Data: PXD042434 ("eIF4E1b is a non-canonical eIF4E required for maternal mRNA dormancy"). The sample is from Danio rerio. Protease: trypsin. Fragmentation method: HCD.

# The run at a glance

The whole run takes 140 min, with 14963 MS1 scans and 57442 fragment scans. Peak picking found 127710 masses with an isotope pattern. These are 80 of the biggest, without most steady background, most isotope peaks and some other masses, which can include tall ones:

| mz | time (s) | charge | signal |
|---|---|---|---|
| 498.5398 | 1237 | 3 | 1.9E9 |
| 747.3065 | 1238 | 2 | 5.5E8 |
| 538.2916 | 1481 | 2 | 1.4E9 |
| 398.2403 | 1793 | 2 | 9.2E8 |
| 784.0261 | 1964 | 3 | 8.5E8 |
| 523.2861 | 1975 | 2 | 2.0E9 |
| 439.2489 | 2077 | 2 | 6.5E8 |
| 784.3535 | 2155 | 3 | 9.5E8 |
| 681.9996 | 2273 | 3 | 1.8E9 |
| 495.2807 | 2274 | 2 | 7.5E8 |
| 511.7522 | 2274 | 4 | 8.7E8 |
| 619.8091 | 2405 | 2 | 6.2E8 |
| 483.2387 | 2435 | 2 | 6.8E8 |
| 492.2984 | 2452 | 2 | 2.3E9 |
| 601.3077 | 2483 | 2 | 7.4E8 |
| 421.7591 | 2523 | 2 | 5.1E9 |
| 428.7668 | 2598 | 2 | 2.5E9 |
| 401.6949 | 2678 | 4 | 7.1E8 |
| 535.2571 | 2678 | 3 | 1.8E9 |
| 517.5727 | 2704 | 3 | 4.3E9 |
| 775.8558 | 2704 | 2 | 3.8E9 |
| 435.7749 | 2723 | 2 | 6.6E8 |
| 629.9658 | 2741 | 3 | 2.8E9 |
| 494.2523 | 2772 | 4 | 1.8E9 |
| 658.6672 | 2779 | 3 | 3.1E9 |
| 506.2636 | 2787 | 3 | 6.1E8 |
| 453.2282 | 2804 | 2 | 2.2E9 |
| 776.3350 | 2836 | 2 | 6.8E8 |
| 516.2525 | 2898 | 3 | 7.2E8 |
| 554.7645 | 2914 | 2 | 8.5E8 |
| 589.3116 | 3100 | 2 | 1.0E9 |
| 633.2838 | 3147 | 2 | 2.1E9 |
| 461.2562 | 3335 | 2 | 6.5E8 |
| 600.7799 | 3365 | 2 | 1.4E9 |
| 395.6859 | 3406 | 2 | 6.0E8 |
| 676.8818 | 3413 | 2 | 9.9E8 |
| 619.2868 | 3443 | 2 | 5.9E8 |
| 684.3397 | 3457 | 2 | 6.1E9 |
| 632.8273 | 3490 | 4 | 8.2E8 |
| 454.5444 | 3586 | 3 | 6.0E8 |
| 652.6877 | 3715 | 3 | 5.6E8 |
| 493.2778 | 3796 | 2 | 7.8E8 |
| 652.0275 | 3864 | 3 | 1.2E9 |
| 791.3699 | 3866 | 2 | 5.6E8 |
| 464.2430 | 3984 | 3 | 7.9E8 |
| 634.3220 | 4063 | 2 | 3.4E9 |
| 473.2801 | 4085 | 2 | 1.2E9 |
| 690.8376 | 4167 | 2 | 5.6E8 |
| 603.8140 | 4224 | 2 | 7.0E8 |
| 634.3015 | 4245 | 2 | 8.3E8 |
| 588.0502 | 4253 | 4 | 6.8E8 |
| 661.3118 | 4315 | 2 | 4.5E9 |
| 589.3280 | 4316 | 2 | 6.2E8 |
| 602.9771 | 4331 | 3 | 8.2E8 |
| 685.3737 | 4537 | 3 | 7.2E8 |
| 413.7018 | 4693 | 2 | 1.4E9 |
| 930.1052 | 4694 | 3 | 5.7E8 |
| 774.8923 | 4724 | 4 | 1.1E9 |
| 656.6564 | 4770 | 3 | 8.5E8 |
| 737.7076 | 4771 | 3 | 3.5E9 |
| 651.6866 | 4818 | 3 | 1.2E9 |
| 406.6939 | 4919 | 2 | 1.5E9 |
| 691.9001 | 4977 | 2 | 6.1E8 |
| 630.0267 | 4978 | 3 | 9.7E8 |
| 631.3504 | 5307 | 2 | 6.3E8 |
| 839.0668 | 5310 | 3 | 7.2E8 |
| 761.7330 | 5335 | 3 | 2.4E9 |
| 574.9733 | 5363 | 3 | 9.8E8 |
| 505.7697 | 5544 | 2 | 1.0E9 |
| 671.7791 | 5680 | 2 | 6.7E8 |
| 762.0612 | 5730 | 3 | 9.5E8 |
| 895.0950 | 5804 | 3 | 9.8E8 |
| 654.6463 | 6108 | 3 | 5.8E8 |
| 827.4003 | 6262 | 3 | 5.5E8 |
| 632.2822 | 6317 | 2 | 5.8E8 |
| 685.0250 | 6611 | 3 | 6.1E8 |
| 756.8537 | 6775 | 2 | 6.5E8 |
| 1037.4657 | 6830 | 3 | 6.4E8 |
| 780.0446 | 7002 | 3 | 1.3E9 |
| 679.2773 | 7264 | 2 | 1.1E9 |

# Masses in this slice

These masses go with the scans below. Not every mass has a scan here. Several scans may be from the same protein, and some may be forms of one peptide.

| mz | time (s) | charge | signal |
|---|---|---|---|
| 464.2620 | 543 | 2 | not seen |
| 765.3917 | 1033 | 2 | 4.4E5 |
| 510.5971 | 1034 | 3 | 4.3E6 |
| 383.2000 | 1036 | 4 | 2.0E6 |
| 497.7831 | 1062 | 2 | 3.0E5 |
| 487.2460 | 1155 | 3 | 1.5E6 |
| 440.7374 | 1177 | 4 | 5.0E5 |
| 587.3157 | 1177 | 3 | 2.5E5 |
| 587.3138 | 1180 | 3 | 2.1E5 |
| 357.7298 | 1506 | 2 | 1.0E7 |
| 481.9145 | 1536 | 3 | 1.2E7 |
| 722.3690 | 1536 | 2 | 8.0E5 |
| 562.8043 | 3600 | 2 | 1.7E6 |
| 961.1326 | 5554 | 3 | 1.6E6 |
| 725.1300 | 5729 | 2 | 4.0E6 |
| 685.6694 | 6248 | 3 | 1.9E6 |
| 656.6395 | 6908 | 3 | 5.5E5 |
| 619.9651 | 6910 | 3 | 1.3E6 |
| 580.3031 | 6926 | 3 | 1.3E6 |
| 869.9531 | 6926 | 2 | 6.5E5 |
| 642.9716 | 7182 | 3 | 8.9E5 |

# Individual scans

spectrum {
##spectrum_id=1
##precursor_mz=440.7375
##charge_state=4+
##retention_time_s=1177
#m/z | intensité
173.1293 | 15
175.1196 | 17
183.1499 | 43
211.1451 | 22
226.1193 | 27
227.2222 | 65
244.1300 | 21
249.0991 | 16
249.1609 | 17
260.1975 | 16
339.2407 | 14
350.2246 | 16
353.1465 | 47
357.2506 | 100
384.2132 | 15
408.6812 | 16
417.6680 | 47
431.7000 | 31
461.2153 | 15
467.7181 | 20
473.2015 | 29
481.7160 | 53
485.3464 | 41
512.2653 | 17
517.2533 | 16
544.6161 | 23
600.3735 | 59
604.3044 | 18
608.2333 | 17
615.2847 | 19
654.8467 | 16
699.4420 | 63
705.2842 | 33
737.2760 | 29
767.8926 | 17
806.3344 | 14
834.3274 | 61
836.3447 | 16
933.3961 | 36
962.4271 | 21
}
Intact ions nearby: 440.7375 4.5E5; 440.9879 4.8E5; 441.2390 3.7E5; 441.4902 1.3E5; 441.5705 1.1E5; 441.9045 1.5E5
Fragment ions:
183.15  internal-PI-CO
211.15  internal-PI
244.13  internal-DK
260.20  y2+
339.24  y3-H2O+
350.22  y6++
357.25  y3+
408.68  b7-NH3++
461.22  internal-PPEH
473.20  b8-NH3++
481.72  b8++
485.35  y4+
512.27  y13+++
544.62  y14+++
600.37  y5+
608.23  internal-PEHED
654.85  y11++
699.44  y6+
705.28  internal-PPEHED
737.28  internal-PEHEDE
767.89  y13++
962.43  b8+
Top candidate: KPPEHEDEVVDKPIK (prob. 99%)
From: Protein CCSMST1-like (uqcc4, A0A0R4II42)

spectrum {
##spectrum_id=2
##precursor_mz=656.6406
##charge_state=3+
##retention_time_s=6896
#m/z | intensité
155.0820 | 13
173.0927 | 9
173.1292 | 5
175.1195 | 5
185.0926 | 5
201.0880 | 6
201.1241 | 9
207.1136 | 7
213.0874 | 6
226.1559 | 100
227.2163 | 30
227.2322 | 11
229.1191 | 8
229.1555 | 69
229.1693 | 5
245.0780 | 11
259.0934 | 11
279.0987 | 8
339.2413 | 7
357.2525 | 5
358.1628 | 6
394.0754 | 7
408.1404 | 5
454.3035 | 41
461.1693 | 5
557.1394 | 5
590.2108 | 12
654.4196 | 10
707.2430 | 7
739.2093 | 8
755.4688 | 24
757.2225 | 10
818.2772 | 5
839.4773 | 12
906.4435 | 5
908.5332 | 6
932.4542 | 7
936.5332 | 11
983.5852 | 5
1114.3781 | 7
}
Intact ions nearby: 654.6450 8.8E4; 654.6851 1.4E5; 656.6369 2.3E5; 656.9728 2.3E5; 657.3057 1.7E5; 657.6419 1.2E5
Fragment ions:
173.09  a2+
201.09  b2+
229.16  y2+
339.24  y3-H2O+
357.25  y3+
358.16  internal-VEE
394.08  internal-DEC[+45.9877]
408.14  internal-YDE
454.30  y4+
461.17  b4-H2O+
557.14  internal-YDEC[+45.9877]
590.21  b5-H2O+
654.42  y6+
739.21  b6-H2O+
755.47  y7+
757.22  b6+
983.59  y9+
1114.38  b9+
Top candidate: EAYDEC[+45.9877]VEEVTSLPKPI (prob. 90%)
From: H/ACA ribonucleoprotein complex subunit 2-like protein (nhp2, Q6PBV6)

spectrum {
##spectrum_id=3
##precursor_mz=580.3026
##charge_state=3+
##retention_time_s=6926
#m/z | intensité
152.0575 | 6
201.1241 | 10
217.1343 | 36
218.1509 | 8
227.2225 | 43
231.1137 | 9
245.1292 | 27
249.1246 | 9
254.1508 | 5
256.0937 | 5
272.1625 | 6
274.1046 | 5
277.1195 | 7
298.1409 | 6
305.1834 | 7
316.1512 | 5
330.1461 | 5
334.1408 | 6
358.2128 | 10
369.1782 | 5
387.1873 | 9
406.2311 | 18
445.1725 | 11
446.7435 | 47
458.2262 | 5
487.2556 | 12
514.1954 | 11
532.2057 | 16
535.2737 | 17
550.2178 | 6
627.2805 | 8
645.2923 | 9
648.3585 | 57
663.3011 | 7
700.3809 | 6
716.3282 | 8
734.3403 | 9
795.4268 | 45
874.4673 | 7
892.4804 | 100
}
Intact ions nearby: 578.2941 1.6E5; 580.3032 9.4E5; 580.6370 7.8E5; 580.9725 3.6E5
Fragment ions:
201.12  y2-NH3+
217.13  internal-PF-CO
218.15  y2+
245.13  internal-PF
249.12  a2+
254.15  internal-SLA-H2O
256.09  internal-ADS-H2O
272.16  internal-SLA
274.10  internal-ADS
277.12  b2+
298.14  internal-DSL-H2O
305.18  y3+
316.15  internal-DSL
330.15  b3-H2O+
334.14  internal-FAD
358.21  internal-IPF
387.19  internal-ADSL
406.23  y4+
445.17  b4-H2O+
446.74  y8++
487.26  internal-PFLE
532.21  b5-H2O+
535.27  y5+
550.22  b5+
645.29  b6-H2O+
648.36  y6+
663.30  b6+
716.33  b7-H2O+
734.34  b7+
795.43  y7+
874.47  y8-H2O+
892.48  y8+
Top candidate: EFADSLAIPFLETSAK (prob. 99%)
From: ZRAB1B, member RAS oncogene family a (rab1ba, Q7ZUV5)

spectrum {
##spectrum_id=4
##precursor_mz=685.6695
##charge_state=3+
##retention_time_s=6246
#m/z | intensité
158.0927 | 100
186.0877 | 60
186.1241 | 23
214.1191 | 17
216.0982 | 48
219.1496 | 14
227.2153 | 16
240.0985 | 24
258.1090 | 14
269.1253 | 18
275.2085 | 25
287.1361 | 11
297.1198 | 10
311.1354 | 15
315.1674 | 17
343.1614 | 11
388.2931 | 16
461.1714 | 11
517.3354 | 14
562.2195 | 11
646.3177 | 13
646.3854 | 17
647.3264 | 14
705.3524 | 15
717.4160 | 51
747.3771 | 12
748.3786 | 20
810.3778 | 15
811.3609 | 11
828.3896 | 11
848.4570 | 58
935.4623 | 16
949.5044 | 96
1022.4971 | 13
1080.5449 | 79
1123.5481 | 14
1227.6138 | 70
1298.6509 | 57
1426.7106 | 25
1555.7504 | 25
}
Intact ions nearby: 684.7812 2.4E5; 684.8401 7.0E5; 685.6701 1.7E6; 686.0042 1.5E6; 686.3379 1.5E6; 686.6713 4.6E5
Fragment ions:
158.09  a2+
186.09  b2+
186.12  internal-NV-CO
214.12  internal-NV
216.10  internal-TN
240.10  internal-EQ-H2O
258.11  internal-EQ
269.13  b3-H2O+
275.21  y2+
287.14  b3+
315.17  internal-TNV
343.16  internal-NVE
388.29  y3+
461.17  internal-MAEE
517.34  y4+
705.35  y12-NH3++
717.42  y6+
810.38  b8-H2O+
811.36  b8-NH3+
828.39  b8+
848.46  y7+
935.46  y16++
949.50  y8+
1080.54  y9+
1227.61  y10+
1298.65  y11+
1426.71  y12+
1555.75  y13+
Top candidate: NATNVEQAFMTMAEEIKK (prob. 99%)
From: a variant or close relative of ZRAB1B, member RAS oncogene family a (rab1ba, Q7ZUV5)

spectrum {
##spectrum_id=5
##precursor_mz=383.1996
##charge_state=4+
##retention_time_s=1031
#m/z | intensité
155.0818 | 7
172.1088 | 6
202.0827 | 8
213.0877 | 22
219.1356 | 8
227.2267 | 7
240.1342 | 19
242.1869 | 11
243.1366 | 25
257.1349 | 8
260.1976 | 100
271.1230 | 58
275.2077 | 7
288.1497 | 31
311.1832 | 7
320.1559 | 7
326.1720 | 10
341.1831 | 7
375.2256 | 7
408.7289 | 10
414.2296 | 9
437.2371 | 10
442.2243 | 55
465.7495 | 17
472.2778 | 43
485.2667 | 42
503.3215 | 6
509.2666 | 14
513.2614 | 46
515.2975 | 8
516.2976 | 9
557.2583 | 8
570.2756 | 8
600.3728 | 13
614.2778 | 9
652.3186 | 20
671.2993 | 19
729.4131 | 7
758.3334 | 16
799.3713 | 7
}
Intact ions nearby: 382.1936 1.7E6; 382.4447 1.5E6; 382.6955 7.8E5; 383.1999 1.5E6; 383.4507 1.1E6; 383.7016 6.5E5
Fragment ions:
155.08  internal-PG
202.08  internal-SGG
213.09  internal-PD
242.19  y2-H2O+
257.13  b5++
260.20  y2+
271.12  b2-NH3+
288.15  b2+
311.18  internal-RPG
320.16  b7-H2O++
326.17  internal-PDL
341.18  internal-KPD
375.23  y3+
408.73  y7++
414.23  a4+
437.24  y8++
442.22  b4+
465.75  y9++
472.28  y4+
485.27  a5+
509.27  y10++
513.26  b5+
600.37  y5+
729.41  y6+
Top candidate: MRPGASGGSEKPDLK (prob. 99%)
From: a variant or close relative of ZRAB1B, member RAS oncogene family a (rab1ba, Q7ZUV5)

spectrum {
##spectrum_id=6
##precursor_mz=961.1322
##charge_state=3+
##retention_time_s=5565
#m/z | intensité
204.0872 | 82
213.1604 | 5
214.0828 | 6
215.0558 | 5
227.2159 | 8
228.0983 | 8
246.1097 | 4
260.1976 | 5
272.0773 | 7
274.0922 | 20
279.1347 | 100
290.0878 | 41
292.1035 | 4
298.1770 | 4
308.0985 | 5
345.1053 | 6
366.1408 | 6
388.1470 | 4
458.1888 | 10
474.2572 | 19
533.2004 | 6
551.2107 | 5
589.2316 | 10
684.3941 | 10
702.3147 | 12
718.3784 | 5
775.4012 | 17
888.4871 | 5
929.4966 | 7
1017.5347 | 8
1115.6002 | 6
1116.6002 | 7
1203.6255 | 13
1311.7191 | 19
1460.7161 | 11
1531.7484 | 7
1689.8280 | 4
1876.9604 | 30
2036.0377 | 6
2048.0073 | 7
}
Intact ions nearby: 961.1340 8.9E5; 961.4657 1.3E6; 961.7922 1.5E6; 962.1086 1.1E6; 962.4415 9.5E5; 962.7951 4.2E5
Fragment ions: none made
Top candidate: no reliable match

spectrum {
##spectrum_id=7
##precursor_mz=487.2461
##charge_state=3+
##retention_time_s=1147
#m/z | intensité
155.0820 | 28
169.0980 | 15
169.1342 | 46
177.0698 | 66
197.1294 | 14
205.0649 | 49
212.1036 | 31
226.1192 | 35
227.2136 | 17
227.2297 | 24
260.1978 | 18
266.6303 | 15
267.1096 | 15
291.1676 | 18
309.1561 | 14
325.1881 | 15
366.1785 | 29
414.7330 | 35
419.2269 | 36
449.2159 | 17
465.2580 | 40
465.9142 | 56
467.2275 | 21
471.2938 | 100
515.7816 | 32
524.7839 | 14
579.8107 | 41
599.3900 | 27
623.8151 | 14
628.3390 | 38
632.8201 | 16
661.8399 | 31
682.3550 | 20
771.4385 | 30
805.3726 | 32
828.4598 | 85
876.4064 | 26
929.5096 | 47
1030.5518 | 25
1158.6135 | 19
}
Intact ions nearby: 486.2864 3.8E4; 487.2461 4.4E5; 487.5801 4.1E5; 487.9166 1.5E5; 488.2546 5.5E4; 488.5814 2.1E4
Fragment ions:
155.08  internal-GP
177.07  a2+
205.06  b2+
212.10  internal-PN
226.12  internal-PGA
260.20  y2+
325.19  internal-PNL
366.18  b5-CH4SO+
414.73  y8++
419.23  y13+++
465.26  y9++
465.91  prec-CH4SO+++
467.23  b6-CH4SO+
471.29  y4+
515.78  y10++
579.81  y12++
599.39  y5+
628.34  y13++
771.44  y7+
828.46  y8+
929.51  y9+
1030.55  y10+
1158.61  y12+
Top candidate: M[Oxidation]GPGATTGGDKPNLK (prob. 99%)
From: ZRAB1B, member RAS oncogene family a (rab1ba, Q7ZUV5)

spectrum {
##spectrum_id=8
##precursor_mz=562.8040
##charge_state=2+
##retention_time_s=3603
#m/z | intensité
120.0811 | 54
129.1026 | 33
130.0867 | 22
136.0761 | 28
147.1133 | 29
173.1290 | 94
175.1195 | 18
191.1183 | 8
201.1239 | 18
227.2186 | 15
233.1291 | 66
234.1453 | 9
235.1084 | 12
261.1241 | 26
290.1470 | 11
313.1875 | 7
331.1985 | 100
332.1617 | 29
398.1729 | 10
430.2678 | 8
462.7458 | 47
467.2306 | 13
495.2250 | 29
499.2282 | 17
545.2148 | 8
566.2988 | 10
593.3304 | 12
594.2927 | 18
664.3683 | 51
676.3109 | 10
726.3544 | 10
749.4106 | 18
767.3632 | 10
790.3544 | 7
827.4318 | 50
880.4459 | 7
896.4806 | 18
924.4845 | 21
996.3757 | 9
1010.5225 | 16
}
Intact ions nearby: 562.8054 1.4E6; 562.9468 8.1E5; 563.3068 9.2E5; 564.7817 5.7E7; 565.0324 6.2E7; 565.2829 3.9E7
Fragment ions:
129.10  y1-H2O+
130.09  y1-NH3+
136.08  Y immonium
147.11  y1+
173.13  a2+
201.12  b2+
233.13  internal-PY-CO
234.15  y2+
235.11  internal-YA
261.12  internal-PY
313.19  y3-H2O+
331.20  y3+
332.16  internal-PYA
398.17  internal-YAY
430.27  y4+
462.75  y8++
495.23  internal-PYAY
593.33  y5+
594.29  internal-PYAYV
664.37  y6+
827.43  y7+
924.48  y8+
Top candidate: SLPYAYVPSK (prob. 99%)
From: H/ACA ribonucleoprotein complex subunit 2-like protein (nhp2, Q6PBV6)
Probably co-isolated: RM[Oxidation]DGSLNFYRPWK (3+), giving b6+ 676.31, y5+ 749.41, b7+ 790.35, y6+ 896.48, y7+ 1010.52

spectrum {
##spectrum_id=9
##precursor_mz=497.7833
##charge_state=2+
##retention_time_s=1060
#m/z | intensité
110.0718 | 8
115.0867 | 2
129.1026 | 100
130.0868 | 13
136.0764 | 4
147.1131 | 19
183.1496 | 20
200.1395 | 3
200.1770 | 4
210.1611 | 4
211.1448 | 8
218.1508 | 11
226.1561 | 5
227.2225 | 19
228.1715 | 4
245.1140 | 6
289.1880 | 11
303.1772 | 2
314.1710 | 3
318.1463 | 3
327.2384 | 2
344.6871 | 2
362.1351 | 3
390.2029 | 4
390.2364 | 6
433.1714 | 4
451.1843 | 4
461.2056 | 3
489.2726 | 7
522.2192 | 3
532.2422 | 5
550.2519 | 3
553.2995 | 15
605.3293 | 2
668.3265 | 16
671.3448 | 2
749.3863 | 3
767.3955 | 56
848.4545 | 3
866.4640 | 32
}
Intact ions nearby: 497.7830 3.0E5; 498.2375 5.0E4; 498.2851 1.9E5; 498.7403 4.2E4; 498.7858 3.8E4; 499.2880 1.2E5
Fragment ions:
129.10  y1-H2O+
130.09  y1-NH3+
136.08  Y immonium
147.11  y1+
200.14  y2-H2O+
200.18  a2+
210.16  b2-H2O+
211.14  b2-NH3+
218.15  y2+
228.17  b2+
289.19  y3+
314.17  internal-VVD
327.24  b3+
344.69  b6-H2O++
390.24  y4+
451.18  internal-DYTA
489.27  prec-NH3++
553.30  y5+
605.33  b5+
668.33  y6+
749.39  y7-H2O+
767.40  y7+
848.45  b8+
866.46  y8+
Top candidate: KVVDYTAAK (prob. 99%)
From: a variant or close relative of ZRAB1B, member RAS oncogene family a (rab1ba, Q7ZUV5)

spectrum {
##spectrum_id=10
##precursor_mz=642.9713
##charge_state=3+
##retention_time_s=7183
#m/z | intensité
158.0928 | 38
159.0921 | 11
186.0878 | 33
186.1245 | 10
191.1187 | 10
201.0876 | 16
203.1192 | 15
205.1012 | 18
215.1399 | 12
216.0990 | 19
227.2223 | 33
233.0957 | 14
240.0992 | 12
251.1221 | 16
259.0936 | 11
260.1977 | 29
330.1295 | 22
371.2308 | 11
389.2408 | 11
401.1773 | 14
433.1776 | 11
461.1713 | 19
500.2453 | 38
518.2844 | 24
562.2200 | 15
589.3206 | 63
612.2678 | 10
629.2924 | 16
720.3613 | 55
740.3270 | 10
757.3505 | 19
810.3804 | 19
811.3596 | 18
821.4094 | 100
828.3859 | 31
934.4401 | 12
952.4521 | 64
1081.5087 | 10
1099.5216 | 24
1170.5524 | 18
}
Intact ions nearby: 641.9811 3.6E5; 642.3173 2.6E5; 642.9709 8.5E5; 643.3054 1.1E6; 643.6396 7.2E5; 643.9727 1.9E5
Relative to scan 4, this peptide measures about 128.09 Da lighter. Recurring here: scan 4's b2+ and b8+. Shifted by that mass: that scan's y3+ to 260.20 (y2+ here), y4+ to 389.24 (y3+ here), y6+ to 589.32 (y5+ here), y7+ to 720.36 (y6+ here), y8+ to 821.41 (y7+ here).
Fragment ions:
158.09  a2+
186.09  b2+
201.09  internal-AE
205.10  internal-MT-CO
216.10  internal-TN
233.10  internal-MT
259.09  internal-EE
260.20  y2+
330.13  internal-AEE
371.23  y3-H2O+
389.24  y3+
401.18  b4+
433.18  internal-TMAE
461.17  internal-MAEE
500.25  b5+
518.28  y4+
589.32  y5+
612.27  b6-NH3+
629.29  b6+
720.36  y6+
740.33  b7-NH3+
757.35  b7+
810.38  b8-H2O+
811.36  b8-NH3+
821.41  y7+
828.39  b8+
934.44  y8-H2O+
952.45  y8+
1081.51  y9-H2O+
1099.52  y9+
1170.55  y10+
Top candidate: NATNVEQAFMTMAEEIK (prob. 99%)
From: a variant or close relative of ZRAB1B, member RAS oncogene family a (rab1ba, Q7ZUV5)

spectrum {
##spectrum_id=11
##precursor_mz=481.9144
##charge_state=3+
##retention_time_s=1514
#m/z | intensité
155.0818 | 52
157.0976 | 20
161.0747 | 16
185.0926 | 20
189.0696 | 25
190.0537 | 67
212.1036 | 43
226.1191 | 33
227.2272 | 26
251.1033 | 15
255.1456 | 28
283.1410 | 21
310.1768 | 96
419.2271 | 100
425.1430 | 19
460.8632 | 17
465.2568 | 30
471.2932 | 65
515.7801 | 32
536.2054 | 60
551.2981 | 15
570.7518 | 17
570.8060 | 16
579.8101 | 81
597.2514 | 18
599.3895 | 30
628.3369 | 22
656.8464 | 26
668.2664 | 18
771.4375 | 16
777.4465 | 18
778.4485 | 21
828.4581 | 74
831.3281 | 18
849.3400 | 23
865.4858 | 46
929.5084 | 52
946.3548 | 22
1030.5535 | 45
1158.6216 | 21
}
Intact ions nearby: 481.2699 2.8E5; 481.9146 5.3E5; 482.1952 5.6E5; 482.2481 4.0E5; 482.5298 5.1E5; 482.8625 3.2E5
Compared with scan 7, this peptide measures about 16.00 Da lighter. Shared peaks include that scan's y9+, y9++, y10+, y10++, y12+, y12++, y13++ and y13+++. Shifted by that mass: scan 7's b2+ to 189.07.
Fragment ions:
155.08  internal-GP
161.07  a2+
189.07  b2+
212.10  internal-PN
226.12  internal-PGA
283.14  internal-GPGA
419.23  y13+++
465.26  y9++
471.29  y4+
515.78  y10++
551.30  y11++
570.81  y12-H2O++
579.81  y12++
599.39  y5+
628.34  y13++
656.85  y14++
771.44  y7+
828.46  y8+
929.51  y9+
1030.55  y10+
1158.62  y12+
Top candidate: MGPGATTGGDKPNLK (prob. 99%)
From: ZRAB1B, member RAS oncogene family a (rab1ba, Q7ZUV5)

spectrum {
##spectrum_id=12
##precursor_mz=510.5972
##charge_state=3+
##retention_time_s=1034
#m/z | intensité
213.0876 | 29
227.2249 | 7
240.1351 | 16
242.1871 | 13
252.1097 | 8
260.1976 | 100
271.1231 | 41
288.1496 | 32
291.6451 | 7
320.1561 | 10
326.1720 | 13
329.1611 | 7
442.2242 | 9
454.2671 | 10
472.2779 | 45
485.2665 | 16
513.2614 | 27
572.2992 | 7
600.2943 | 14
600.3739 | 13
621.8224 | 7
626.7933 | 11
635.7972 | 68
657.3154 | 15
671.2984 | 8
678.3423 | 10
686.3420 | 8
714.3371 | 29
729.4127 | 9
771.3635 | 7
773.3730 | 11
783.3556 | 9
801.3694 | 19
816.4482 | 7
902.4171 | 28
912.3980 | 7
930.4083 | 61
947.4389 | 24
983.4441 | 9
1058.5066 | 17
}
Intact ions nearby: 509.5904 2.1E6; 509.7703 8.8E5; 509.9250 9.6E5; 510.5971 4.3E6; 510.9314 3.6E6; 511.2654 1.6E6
Same neutral mass as scan 5, at another charge and at about the same time. Recurring here: that scan's b2+, b4+, b5+, y2+, y4+, y5+ and y6+.
Fragment ions:
213.09  internal-PD
242.19  y2-H2O+
260.20  y2+
271.12  b2-NH3+
288.15  b2+
291.65  b6-H2O++
320.16  b7-H2O++
326.17  internal-PDL
329.16  b7++
442.22  b4+
454.27  y4-H2O+
472.28  y4+
485.27  a5+
513.26  b5+
572.30  a6+
600.29  b6+
600.37  y5+
621.82  y13++
626.79  b13-H2O++
635.80  b13++
657.32  b7+
686.34  a8+
714.34  b8+
729.41  y6+
773.37  a9+
783.36  b9-H2O+
801.37  b9+
816.45  y7+
902.42  a10+
912.40  b10-H2O+
930.41  b10+
1058.51  b11+
Top candidate: MRPGASGGSEKPDLK (prob. 99%)
From: a variant or close relative of ZRAB1B, member RAS oncogene family a (rab1ba, Q7ZUV5)

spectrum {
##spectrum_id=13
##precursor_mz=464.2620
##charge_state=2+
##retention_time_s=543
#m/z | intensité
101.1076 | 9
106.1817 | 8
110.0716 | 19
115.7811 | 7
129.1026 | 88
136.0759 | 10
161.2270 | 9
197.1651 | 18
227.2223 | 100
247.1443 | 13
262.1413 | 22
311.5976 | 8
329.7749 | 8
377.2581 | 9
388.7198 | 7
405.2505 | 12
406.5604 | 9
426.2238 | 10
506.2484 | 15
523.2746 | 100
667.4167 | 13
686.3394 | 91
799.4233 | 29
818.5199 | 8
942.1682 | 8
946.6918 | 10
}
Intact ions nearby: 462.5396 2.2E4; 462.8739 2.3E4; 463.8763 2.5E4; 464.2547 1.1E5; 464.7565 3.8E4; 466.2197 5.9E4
Fragment ions:
101.11  a1+
129.10  y1-H2O+
136.08  Y immonium
262.14  y4++
377.26  a3+
405.25  b3+
506.25  y4-NH3+
523.27  y4+
686.34  y5+
799.42  y6+
Top candidate: KLYKC[+45.9877]VK (prob. 55%)
From: H/ACA ribonucleoprotein complex subunit 2-like protein (nhp2, Q6PBV6), if the peptide is right

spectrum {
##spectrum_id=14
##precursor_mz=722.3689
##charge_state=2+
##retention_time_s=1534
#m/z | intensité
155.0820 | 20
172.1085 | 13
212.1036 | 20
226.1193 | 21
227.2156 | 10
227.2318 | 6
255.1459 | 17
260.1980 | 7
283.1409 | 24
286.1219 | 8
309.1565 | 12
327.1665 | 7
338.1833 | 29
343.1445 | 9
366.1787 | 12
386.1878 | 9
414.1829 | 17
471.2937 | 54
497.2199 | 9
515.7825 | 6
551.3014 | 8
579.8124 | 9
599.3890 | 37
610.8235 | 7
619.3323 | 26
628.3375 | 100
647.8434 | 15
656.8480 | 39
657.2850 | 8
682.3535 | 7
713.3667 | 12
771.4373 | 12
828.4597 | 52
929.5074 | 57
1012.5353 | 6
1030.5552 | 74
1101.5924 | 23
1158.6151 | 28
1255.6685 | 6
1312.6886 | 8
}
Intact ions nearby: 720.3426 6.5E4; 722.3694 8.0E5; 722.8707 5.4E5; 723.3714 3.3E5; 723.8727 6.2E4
Same neutral mass as scan 11, in a different charge state and at about the same time. Recurring here: that scan's y9+, y10+, y10++, y11++, y12+, y12++, y13++ and y14++.
Fragment ions:
155.08  internal-GP
212.10  internal-PN
226.12  internal-PGA
260.20  y2+
283.14  internal-GPGA
286.12  b3+
327.17  internal-PGAT
343.14  b4+
386.19  a5+
414.18  b5+
471.29  y4+
497.22  b6-H2O+
515.78  y10++
551.30  y11++
579.81  y12++
599.39  y5+
619.33  y13-H2O++
628.34  y13++
647.84  y14-H2O++
656.85  y14++
713.37  prec-H2O++
771.44  y7+
828.46  y8+
929.51  y9+
1030.56  y10+
1101.59  y11+
1158.62  y12+
1255.67  y13+
1312.69  y14+
Top candidate: MGPGATTGGDKPNLK (prob. 99%)
From: ZRAB1B, member RAS oncogene family a (rab1ba, Q7ZUV5)

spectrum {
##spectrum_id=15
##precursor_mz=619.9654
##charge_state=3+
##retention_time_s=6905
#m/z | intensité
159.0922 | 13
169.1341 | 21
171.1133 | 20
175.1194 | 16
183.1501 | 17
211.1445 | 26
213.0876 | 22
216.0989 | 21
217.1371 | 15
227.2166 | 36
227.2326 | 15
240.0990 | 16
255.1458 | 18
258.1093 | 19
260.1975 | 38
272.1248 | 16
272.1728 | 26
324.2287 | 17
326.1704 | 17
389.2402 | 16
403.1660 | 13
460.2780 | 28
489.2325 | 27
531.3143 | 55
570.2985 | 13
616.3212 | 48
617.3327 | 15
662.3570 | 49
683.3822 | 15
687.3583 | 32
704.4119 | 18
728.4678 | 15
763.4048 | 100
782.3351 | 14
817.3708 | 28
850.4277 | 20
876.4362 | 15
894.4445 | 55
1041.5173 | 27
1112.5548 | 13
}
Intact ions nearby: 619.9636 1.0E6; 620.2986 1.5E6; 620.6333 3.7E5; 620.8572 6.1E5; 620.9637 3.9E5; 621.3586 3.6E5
Fragment ions:
216.10  internal-TN
258.11  b3-H2O+
260.20  y2+
272.12  internal-AAE
389.24  y3+
403.17  internal-MAAE
460.28  y4+
489.23  b5+
531.31  y5+
662.36  y6+
763.40  y7+
817.37  b8+
876.44  y8-H2O+
894.44  y8+
1041.52  y9+
1112.55  y10+
Top candidate: SSTNVEQAFMTMAAEIK (prob. 99%)
From: a variant or close relative of ZRAB1B, member RAS oncogene family a (rab1ba, Q7ZUV5)

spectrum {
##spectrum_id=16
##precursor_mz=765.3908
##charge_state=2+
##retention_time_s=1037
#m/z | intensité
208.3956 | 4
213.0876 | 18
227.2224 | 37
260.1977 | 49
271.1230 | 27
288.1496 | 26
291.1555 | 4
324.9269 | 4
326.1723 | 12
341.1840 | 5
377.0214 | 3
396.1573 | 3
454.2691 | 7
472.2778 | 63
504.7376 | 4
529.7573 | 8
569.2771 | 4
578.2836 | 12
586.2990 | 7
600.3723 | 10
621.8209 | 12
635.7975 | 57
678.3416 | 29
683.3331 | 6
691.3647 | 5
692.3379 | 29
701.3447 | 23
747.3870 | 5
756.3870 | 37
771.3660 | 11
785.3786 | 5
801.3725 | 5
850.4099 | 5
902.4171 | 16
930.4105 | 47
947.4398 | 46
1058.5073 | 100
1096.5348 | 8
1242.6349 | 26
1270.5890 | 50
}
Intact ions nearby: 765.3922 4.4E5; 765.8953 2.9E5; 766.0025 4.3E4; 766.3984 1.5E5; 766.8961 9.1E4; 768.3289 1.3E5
Same neutral mass as scan 5, at another charge and at about the same time. Recurring here: scan 5's b2+, y2+, y4+ and y5+.
Fragment ions:
213.09  internal-PD
260.20  y2+
271.12  b2-NH3+
288.15  b2+
326.17  internal-PDL
341.18  internal-KPD
454.27  y4-H2O+
472.28  y4+
529.76  b11++
569.28  b12-H2O++
578.28  b12++
600.37  y5+
621.82  y13++
635.80  b13++
683.33  b14-H2O++
691.36  y14-NH3++
692.34  b14++
756.39  prec-H2O++
801.37  b9+
902.42  a10+
930.41  b10+
1058.51  b11+
1242.63  y13+
1270.59  b13+
Top candidate: MRPGASGGSEKPDLK (prob. 99%)
From: a variant or close relative of ZRAB1B, member RAS oncogene family a (rab1ba, Q7ZUV5)

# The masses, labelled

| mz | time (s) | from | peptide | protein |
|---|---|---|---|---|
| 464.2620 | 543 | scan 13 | KLYKC[+45.9877]VK (uncertain) | nhp2, if the peptide is right |
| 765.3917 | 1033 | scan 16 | MRPGASGGSEKPDLK | a variant or close relative of rab1ba |
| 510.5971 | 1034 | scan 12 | MRPGASGGSEKPDLK | a variant or close relative of rab1ba |
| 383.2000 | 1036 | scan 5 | MRPGASGGSEKPDLK | a variant or close relative of rab1ba |
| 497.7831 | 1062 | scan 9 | KVVDYTAAK | a variant or close relative of rab1ba |
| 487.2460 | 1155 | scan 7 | M[Oxidation]GPGATTGGDKPNLK | rab1ba |
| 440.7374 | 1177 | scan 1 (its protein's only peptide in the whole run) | KPPEHEDEVVDKPIK | uqcc4 (rests on one peptide) |
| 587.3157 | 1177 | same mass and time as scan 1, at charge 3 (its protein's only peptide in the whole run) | KPPEHEDEVVDKPIK | uqcc4 (rests on one peptide) |
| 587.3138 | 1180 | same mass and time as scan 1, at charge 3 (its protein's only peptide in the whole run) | KPPEHEDEVVDKPIK | uqcc4 (rests on one peptide) |
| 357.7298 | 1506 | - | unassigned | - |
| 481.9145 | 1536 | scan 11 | MGPGATTGGDKPNLK | rab1ba |
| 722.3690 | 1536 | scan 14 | MGPGATTGGDKPNLK | rab1ba |
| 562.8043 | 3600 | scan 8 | SLPYAYVPSK | nhp2 |
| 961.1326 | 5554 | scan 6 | unassigned | - |
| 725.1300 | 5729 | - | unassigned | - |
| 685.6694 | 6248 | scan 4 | NATNVEQAFMTMAEEIKK | a variant or close relative of rab1ba |
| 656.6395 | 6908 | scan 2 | EAYDEC[+45.9877]VEEVTSLPKPI | nhp2 |
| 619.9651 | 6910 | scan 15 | SSTNVEQAFMTMAAEIK | a variant or close relative of rab1ba |
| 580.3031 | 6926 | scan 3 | EFADSLAIPFLETSAK | rab1ba |
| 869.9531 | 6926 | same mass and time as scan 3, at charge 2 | EFADSLAIPFLETSAK | rab1ba |
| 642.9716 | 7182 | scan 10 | NATNVEQAFMTMAEEIK | a variant or close relative of rab1ba |

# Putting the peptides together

- Scans 2 and 8: 2 peptides of H/ACA ribonucleoprotein complex subunit 2-like protein (nhp2, Q6PBV6). These scans cover residues 99-108 and 134-150 of its 150 residues. Scan 13 may belong here too.
- Scans 3, 4, 5, 7, 9, 10, 11, 12, 14, 15 and 16: 7 peptides of ZRAB1B, member RAS oncogene family a (rab1ba, Q7ZUV5) or of its close relatives.